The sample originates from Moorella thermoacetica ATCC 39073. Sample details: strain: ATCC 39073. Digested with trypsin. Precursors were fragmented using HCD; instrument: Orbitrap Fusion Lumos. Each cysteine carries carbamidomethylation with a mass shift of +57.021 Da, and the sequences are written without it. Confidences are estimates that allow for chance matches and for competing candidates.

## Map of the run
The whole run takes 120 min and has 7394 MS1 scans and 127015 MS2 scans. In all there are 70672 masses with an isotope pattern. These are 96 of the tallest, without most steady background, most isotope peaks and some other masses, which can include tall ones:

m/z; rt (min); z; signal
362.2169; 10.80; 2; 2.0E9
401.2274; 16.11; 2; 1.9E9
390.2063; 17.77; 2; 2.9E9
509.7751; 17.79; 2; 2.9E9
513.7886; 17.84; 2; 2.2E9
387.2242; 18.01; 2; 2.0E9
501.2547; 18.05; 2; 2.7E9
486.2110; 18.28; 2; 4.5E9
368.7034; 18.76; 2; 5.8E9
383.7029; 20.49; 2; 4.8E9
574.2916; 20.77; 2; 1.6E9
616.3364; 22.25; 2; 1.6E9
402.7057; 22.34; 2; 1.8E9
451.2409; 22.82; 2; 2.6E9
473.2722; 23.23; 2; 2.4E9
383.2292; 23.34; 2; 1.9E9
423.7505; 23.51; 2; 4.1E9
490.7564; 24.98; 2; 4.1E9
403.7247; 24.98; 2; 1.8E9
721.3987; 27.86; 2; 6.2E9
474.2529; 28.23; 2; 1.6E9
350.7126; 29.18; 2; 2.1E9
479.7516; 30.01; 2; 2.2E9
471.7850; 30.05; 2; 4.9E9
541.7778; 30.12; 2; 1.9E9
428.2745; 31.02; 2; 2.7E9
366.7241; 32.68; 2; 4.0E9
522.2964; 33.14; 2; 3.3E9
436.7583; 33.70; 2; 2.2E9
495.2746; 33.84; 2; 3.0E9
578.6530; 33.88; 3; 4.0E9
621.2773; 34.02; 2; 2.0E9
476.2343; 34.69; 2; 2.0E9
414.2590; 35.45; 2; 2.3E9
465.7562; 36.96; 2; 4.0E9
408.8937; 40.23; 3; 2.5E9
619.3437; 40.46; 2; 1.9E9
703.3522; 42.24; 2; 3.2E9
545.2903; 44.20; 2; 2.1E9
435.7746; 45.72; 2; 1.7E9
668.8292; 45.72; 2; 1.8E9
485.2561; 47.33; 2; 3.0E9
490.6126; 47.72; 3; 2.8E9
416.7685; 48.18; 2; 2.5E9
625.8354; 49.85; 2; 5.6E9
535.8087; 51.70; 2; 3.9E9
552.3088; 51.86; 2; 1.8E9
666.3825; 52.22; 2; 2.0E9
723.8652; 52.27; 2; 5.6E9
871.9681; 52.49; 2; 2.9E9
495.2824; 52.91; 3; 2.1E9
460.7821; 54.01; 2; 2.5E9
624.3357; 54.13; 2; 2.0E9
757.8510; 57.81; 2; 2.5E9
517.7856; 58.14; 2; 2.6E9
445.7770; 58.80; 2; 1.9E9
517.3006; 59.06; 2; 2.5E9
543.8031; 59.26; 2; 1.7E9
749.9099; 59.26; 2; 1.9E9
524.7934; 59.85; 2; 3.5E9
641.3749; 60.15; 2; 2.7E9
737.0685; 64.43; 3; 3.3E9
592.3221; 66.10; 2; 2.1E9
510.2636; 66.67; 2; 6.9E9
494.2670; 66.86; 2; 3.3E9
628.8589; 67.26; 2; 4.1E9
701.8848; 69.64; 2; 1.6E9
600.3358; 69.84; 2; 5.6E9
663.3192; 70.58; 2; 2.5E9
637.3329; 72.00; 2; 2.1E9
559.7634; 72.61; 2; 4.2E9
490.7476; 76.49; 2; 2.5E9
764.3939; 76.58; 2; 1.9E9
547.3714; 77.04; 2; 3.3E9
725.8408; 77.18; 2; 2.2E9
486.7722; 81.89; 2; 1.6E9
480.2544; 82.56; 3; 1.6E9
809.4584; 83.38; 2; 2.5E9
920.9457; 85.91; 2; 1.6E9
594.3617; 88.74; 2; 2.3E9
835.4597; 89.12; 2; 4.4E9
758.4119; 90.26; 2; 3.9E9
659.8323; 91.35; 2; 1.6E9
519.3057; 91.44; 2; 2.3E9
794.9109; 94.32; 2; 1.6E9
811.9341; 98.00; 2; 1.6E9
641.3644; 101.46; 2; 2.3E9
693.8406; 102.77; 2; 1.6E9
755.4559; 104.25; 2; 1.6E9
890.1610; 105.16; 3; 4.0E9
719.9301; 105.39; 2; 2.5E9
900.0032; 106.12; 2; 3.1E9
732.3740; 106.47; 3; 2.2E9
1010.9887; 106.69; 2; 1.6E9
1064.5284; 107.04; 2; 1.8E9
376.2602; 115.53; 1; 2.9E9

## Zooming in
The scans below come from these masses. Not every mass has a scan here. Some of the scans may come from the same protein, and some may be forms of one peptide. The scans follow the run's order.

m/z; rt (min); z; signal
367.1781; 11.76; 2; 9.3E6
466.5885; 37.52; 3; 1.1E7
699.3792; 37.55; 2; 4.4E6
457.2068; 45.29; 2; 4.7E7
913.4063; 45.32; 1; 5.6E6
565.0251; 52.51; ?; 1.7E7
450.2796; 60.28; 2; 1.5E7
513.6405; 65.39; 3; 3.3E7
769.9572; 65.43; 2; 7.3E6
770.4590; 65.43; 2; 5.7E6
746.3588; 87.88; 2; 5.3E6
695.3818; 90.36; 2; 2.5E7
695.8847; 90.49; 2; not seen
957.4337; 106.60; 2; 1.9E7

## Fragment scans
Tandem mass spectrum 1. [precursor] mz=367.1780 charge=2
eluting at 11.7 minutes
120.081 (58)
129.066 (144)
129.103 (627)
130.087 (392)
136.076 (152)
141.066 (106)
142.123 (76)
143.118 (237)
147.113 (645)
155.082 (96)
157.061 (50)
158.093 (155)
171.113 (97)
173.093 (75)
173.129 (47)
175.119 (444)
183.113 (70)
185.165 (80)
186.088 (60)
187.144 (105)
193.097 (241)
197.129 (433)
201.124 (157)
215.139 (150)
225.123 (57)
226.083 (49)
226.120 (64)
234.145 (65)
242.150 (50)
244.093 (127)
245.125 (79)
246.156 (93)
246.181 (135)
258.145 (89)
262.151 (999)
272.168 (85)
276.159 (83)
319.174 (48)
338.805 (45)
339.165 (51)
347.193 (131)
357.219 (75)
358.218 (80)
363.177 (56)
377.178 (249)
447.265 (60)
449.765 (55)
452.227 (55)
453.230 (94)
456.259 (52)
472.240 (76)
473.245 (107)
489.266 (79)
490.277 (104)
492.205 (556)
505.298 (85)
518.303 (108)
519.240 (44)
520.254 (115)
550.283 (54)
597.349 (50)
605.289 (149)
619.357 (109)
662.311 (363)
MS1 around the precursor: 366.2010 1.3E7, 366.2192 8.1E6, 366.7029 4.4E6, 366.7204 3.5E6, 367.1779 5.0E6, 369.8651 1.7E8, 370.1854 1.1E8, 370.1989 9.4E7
Candidate sequences:
1) AGLDDSR, probability 0.99
Source protein: Shikimate kinase (aroK, Q2RI74)
Fragment annotation:
b2 129.066
y1-17 158.093
y1 175.119
b3 242.150
y2-17 245.125
y2 262.151
b4-18 339.165
y3 377.178
y4 492.205
y5 605.289
y6 662.311

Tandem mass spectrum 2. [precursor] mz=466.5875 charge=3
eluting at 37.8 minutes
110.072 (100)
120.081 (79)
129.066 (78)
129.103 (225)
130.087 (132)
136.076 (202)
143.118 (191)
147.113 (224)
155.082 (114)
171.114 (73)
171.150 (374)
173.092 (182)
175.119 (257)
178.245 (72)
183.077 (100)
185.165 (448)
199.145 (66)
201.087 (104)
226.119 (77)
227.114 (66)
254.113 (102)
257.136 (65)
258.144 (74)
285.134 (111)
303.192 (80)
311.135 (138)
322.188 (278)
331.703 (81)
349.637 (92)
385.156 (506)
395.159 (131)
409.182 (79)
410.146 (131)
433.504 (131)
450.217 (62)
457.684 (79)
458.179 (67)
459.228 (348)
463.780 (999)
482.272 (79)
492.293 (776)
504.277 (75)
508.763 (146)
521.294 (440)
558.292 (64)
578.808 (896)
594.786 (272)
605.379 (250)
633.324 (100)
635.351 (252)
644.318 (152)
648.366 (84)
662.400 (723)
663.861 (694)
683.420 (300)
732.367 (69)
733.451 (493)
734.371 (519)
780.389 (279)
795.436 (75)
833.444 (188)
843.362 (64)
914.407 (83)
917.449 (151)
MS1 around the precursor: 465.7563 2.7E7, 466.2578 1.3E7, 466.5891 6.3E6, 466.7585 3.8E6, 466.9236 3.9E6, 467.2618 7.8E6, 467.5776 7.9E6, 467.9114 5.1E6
Candidate sequences:
1) AGLDDSRPLLQGR, probability 0.99
Source protein: Shikimate kinase (aroK, Q2RI74)
Fragment annotation:
b2 129.066
y1 175.119
y8^2+ 463.780
y9^2+ 521.294
y10^2+ 578.808
y11^2+ 635.351
y12^2+ 663.861
y6 683.420
Probable second peptide in the scan: LVGDVHFESAAQK [z=3] - y1 147.113, y5 504.277, y6 633.324, y7 780.389, y8 917.449

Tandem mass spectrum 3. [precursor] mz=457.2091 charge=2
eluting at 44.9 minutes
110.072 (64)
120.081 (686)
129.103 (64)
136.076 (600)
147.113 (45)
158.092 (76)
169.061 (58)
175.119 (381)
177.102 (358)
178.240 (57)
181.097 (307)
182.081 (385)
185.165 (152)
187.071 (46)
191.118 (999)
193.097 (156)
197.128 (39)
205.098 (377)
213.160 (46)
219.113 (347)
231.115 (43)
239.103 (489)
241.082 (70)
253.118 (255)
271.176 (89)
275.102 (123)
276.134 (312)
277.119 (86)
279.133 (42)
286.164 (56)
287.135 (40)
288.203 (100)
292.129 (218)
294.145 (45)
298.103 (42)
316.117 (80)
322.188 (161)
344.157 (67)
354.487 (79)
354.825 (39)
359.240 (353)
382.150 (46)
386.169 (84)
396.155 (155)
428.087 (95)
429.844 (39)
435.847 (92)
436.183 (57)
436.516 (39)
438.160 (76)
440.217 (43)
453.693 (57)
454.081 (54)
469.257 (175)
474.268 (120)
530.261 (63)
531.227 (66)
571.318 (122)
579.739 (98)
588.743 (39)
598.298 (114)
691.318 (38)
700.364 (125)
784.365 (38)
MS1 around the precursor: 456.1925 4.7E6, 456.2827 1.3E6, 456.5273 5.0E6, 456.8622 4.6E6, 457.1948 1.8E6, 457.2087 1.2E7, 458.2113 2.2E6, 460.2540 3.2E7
Candidate sequences:
1) EGEEFFR, probability 0.90
Source protein: Shikimate kinase (aroK, Q2RI74)
Fragment annotation:
imm. F 120.081
y1-17 158.092
b2-18 169.061
y1 175.119
b2 187.071
b3-18 298.103
b3 316.117
y2 322.188
y3 469.257
y4 598.298
y6 784.365

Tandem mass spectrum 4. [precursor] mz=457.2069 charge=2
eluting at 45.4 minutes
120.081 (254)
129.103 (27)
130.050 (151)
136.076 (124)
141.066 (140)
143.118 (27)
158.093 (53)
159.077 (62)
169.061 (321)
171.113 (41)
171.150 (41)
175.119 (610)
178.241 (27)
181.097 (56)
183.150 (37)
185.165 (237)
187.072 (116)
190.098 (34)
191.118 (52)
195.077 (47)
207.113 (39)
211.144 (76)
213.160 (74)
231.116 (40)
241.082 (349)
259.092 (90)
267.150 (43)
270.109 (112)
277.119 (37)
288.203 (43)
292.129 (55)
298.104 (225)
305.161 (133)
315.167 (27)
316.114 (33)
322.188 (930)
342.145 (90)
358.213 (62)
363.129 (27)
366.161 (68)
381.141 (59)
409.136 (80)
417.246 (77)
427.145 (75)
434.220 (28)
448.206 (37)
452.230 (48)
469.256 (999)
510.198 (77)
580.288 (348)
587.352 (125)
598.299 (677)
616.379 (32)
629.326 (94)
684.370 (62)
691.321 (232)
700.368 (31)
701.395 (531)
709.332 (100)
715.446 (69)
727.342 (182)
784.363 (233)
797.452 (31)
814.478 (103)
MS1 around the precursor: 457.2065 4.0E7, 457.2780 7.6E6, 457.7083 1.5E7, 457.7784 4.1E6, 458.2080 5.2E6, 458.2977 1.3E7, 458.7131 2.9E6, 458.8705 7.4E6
Same precursor as scan 3 and at about the same time. The peaks in common include that scan's b2, b3, y1, y2, y3, y4 and y6.
Candidate sequences:
1) EGEEFFR, probability 0.99
Source protein: Shikimate kinase (aroK, Q2RI74)
Fragment annotation:
imm. F 120.081
y1-17 158.093
a2 159.077
b2-18 169.061
y1 175.119
b2 187.072
int. EE-18 241.082
int. EE 259.092
int. EF 277.119
b3-18 298.104
y2-17 305.161
b3 316.114
y2 322.188
b4-18 427.145
precursor-18^2+ 448.206
y3-17 452.230
y3 469.256
y4-18 580.288
y4 598.299
y5-18 709.332
y5 727.342
y6 784.363
Probable second peptide in the scan: VLNGILER [z=2] - b2 213.160, y3 417.246, y5 587.352, y6 701.395, y7 814.478

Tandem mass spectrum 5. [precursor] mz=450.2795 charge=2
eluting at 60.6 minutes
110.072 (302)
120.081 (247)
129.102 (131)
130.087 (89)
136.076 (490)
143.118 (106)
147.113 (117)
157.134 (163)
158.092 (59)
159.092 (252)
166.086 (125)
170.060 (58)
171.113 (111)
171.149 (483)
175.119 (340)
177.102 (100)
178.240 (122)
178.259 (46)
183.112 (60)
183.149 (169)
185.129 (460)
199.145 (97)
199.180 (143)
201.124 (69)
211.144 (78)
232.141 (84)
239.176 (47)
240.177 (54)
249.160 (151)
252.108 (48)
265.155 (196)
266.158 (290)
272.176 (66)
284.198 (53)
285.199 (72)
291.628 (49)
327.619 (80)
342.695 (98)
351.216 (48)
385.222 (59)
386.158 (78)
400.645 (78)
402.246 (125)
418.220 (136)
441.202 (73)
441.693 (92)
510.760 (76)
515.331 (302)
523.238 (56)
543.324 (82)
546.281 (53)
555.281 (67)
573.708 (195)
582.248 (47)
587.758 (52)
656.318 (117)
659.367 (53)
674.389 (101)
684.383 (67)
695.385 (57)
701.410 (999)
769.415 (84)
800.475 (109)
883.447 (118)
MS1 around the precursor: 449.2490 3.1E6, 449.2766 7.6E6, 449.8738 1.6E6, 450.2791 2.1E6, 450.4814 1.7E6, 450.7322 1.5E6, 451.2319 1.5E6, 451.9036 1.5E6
Candidate sequences:
1) VVWLQVR, probability 0.99
Source protein: Shikimate kinase (aroK, Q2RI74)
Fragment annotation:
y1-17 158.092
imm. W 159.092
a2 171.149
y1 175.119
b2 199.145
y5-17^2+ 342.695
b3 385.222
y3 402.246
y4 515.331
y5-17 684.383
y5 701.410
y6 800.475

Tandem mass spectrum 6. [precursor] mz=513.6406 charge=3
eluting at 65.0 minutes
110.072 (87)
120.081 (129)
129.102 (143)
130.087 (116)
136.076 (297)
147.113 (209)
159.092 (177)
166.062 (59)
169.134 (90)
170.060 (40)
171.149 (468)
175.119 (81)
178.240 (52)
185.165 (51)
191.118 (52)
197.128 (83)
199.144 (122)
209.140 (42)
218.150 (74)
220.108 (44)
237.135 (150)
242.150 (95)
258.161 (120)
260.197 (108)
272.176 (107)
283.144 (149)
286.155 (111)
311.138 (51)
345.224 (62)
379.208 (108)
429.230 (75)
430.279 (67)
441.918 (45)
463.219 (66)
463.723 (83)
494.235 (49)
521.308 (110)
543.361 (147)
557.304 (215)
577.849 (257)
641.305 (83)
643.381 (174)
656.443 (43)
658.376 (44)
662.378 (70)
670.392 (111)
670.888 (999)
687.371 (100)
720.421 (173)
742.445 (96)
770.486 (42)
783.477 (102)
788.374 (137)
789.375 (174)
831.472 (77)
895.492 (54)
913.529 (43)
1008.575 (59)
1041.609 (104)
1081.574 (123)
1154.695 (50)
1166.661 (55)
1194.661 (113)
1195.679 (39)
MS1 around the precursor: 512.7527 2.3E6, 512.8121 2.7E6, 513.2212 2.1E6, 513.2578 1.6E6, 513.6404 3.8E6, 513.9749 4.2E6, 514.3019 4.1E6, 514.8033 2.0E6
Against scan 5, the neutral mass is about 639.36 Da heavier. Shared peaks include that scan's b2. Moved by the same mass: that scan's y3 to 1041.609 (y9 here), y4 to 1154.695 (y10 here).
Candidate sequences:
1) VVWLQVRPETALK, probability 0.99
Source protein: Shikimate kinase (aroK, Q2RI74)
Fragment annotation:
y1-18 129.102
y1-17 130.087
y1 147.113
imm. W 159.092
a2 171.149
b2 199.144
y2 260.197
y9^2+ 521.308
y10^2+ 577.849
y6 658.376
y11-17^2+ 662.378
y11^2+ 670.888
y12^2+ 720.421
y9 1041.609
y10 1154.695

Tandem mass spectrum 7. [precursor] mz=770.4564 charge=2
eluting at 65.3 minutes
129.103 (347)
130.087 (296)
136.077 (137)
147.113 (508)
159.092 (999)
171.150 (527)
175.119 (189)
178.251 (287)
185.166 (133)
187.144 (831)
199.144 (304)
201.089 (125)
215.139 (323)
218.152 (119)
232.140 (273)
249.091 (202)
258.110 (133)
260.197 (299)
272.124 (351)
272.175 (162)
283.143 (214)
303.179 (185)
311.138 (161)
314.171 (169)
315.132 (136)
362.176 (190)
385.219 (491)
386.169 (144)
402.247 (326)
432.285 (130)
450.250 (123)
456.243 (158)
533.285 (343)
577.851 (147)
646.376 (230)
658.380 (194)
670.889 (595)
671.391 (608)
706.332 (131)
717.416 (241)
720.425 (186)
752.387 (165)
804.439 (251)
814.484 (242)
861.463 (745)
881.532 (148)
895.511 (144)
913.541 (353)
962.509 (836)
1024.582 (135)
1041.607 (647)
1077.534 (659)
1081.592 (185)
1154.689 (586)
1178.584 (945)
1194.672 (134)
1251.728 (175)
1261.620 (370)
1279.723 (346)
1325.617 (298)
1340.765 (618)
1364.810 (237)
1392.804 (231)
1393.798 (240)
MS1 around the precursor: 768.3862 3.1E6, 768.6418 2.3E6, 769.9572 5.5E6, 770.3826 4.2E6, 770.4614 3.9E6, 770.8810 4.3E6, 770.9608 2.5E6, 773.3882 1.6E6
Candidate sequences:
1) VVWLQVRPETALK via the M+1 peak, probability 0.99
Source protein: Shikimate kinase (aroK, Q2RI74)
Fragment annotation:
y1-18 129.103
y1-17 130.087
y1 147.113
imm. W 159.092
a2 171.150
b2 199.144
y2 260.197
b3 385.219
y4 432.285
y10^2+ 577.851
y6 658.380
y11^2+ 670.889
y11^2+ 13C 671.391
y12^2+ 720.425
y7 814.484
b7 881.532
y8 913.541
y9-17 1024.582
y9 1041.607
y10 1154.689
a11 1251.728
b11 1279.723
y11 1340.765
a12 1364.810
b12 1392.804
b12 13C 1393.798

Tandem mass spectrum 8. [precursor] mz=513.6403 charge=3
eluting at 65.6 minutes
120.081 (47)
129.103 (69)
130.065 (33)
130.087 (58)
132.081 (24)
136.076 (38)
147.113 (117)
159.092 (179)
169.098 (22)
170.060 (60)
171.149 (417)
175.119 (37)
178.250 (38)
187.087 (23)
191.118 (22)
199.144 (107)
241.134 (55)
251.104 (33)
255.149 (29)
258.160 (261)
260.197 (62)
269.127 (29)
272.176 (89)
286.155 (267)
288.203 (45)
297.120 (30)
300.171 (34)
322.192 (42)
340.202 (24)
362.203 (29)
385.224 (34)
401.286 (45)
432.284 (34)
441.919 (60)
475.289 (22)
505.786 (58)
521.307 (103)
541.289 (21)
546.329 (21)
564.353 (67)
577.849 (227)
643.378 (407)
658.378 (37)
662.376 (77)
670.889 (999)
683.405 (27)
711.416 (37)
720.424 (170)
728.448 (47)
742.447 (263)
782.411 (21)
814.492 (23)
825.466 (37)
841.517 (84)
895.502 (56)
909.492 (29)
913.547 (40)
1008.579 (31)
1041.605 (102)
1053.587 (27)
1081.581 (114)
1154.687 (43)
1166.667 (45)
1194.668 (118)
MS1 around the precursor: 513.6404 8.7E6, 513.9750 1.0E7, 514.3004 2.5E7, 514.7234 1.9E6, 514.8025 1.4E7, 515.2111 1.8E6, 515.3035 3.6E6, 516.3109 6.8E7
Same precursor as scan 6. The peaks in common include scan 6's y2, y6, y9, y9^2+, y10, y10^2+, y11^2+ and y12^2+.
Candidate sequences:
1) VVWLQVRPETALK, probability 0.99
Source protein: Shikimate kinase (aroK, Q2RI74)
Fragment annotation:
y1-18 129.103
y1-17 130.087
y1 147.113
imm. W 159.092
a2 171.149
b2 199.144
y2 260.197
int. WL-28 272.176
int. WL 300.171
b3 385.224
y4 432.284
y9^2+ 521.307
y10^2+ 577.849
y6 658.378
y11-17^2+ 662.376
y11^2+ 670.889
y12-18^2+ 711.416
y12^2+ 720.424
y8 913.547
y9 1041.605
y10 1154.687
Probable second peptide in the scan: WVVPALNTK [z=2] - b2 286.155, y3 362.203, y4 475.289, y5 546.329, y6 643.378, y7 742.447, y8 841.517

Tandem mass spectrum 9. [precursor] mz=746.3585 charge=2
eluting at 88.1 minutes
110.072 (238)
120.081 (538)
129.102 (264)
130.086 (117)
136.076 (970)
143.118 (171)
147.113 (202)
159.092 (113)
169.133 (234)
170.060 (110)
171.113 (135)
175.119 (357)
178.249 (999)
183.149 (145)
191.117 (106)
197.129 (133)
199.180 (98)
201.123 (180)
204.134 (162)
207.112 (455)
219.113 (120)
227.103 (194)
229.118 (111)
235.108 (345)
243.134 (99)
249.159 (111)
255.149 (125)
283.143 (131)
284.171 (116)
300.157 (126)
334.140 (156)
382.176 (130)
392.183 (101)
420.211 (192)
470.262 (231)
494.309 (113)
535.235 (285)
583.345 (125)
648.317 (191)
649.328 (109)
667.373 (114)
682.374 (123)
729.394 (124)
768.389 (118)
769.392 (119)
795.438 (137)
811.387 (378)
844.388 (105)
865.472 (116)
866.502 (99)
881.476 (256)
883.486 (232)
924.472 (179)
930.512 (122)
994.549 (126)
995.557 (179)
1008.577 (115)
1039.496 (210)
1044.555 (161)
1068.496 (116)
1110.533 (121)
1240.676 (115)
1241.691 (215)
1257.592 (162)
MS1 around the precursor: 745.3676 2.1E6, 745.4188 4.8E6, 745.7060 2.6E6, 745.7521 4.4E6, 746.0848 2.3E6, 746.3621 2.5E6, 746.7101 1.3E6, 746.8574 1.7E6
Candidate sequences:
1) YAFADIYIDTDGK, probability 0.50
2) YAFADLYIDTDGK, probability 0.50
These differ only by I and L, which have the same mass.
Source protein: Shikimate kinase (aroK, Q2RI74)
Fragment annotation for the first candidate:
imm. F 120.081
y1-18 129.102
y1-17 130.086
imm. Y 136.076
y1 147.113
y2 204.134
a2 207.112
b2 235.108
int. ADI 300.157
int. FAD 334.140
b3 382.176
int. DIY 392.183
y4 420.211
y5 535.235
y6 648.317
y7 811.387
b7 844.388
y8 924.472
y9 1039.496
y10 1110.533
y11 1257.592

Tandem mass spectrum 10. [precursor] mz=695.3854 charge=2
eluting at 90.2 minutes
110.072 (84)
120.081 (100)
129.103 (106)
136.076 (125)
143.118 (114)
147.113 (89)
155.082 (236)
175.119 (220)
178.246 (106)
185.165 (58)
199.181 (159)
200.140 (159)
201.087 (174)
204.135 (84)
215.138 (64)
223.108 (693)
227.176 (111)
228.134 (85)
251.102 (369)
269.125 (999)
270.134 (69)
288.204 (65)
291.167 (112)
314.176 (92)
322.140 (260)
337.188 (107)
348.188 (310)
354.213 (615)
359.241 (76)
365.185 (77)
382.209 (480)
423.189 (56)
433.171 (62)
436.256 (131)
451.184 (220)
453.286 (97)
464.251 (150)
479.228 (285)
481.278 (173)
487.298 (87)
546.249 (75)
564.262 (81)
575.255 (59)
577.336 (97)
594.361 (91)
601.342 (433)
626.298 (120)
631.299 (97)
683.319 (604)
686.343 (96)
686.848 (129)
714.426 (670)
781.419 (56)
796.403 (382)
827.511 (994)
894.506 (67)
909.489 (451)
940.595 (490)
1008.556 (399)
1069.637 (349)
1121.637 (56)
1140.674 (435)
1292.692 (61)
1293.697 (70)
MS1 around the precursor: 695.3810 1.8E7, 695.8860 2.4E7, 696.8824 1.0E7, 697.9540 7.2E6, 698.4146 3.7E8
Candidate sequences:
1) PGNIVLIGFMGSGK, probability 0.99
Source protein: Shikimate kinase (aroK, Q2RI74)
Fragment annotation:
imm. F 120.081
y1-18 129.103
y1 147.113
b2 155.082
y2 204.135
b3 269.125
y3 291.167
y4 348.188
a4 354.213
b4-17 365.185
b4 382.209
b5-17 464.251
y5 479.228
b5 481.278
b6-17 577.336
b6 594.361
y6 626.298
y7 683.319
y8 796.403
b9-17 894.506
y9 909.489
y10 1008.556
y11 1121.637

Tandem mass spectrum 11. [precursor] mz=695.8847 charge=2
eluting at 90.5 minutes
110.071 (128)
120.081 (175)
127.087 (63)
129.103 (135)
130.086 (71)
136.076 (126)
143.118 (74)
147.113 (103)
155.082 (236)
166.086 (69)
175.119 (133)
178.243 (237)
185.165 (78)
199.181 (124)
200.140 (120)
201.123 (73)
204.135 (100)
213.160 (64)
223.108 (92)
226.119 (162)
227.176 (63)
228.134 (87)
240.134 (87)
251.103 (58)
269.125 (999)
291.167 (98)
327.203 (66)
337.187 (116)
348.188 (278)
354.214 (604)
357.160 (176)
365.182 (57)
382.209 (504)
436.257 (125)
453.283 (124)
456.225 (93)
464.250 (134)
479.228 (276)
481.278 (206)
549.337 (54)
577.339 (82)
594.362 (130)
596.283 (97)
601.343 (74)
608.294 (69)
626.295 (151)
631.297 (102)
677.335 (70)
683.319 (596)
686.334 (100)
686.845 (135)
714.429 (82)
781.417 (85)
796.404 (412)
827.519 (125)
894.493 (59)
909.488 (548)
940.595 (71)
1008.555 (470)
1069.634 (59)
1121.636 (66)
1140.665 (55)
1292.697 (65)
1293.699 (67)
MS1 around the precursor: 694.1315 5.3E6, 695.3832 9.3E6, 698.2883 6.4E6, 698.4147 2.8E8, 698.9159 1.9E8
Candidate sequences:
1) PGNIVLIGFMGSGK via the M+1 peak, probability 0.99
Source protein: Shikimate kinase (aroK, Q2RI74)
Fragment annotation:
imm. F 120.081
a2 127.087
y1-18 129.103
y1-17 130.086
y1 147.113
b2 155.082
int. IV-28 185.165
int. LI-28 199.181
int. NI-28 200.140
y2 204.135
int. IV 213.160
int. LI 227.176
int. NI 228.134
b3 269.125
y3 291.167
int. NIV 327.203
y4 348.188
a4 354.214
b4-17 365.182
b4 382.209
a5 453.283
b5-17 464.250
y5 479.228
b5 481.278
b6-17 577.339
b6 594.362
y6 626.295
y7 683.319
y8 796.404
y9 909.488
y10 1008.555
y11 1121.636
y13 1292.697
y13 13C 1293.699

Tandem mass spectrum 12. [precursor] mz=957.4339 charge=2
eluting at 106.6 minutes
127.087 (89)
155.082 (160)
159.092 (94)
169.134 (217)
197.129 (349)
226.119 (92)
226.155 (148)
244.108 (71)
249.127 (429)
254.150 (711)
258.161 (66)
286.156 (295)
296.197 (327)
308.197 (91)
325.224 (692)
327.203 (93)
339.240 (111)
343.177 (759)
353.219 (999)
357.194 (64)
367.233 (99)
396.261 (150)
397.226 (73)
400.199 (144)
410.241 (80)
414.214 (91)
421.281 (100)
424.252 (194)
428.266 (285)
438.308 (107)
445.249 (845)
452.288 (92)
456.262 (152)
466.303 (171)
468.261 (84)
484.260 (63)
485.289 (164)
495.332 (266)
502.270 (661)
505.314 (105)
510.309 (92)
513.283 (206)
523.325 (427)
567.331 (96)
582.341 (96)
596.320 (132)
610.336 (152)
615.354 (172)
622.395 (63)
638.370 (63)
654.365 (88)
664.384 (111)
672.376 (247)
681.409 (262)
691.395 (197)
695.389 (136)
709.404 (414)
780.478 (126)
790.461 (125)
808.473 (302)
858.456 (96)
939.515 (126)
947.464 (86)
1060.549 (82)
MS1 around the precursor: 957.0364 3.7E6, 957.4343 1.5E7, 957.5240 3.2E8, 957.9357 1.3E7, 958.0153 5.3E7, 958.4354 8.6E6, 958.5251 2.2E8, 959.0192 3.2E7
Candidate sequences:
1) DLGWSFLDTDTMVEER, probability 0.60
Source protein: Shikimate kinase (aroK, Q2RI74), if the peptide is right
Fragment annotation:
imm. W 159.092
y2-18 286.156

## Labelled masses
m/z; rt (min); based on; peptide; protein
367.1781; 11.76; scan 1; AGLDDSR; aroK
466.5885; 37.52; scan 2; AGLDDSRPLLQGR; aroK
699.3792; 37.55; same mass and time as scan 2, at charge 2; AGLDDSRPLLQGR; aroK
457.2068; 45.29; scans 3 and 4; EGEEFFR; aroK
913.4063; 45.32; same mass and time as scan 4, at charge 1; EGEEFFR; aroK
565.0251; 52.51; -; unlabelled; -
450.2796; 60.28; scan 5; VVWLQVR; aroK
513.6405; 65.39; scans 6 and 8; VVWLQVRPETALK; aroK
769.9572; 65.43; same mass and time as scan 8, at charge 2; VVWLQVRPETALK; aroK
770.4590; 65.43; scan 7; VVWLQVRPETALK via the M+1 peak; aroK
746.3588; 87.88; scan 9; YAFADIYIDTDGK (I or L uncertain); aroK
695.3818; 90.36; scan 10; PGNIVLIGFMGSGK; aroK
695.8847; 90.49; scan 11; PGNIVLIGFMGSGK via the M+1 peak; aroK
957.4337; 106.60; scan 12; DLGWSFLDTDTMVEER (uncertain); aroK, if the peptide is right

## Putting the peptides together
- Scans 1, 2, 3, 4, 5, 6, 7, 8, 9, 10 and 11: 7 peptides of Shikimate kinase (aroK, Q2RI74). These scans cover residues 2-15, 52-58, 98-110, 112-124 and 140-152 of its 173 residues. Scan 12 may belong here too.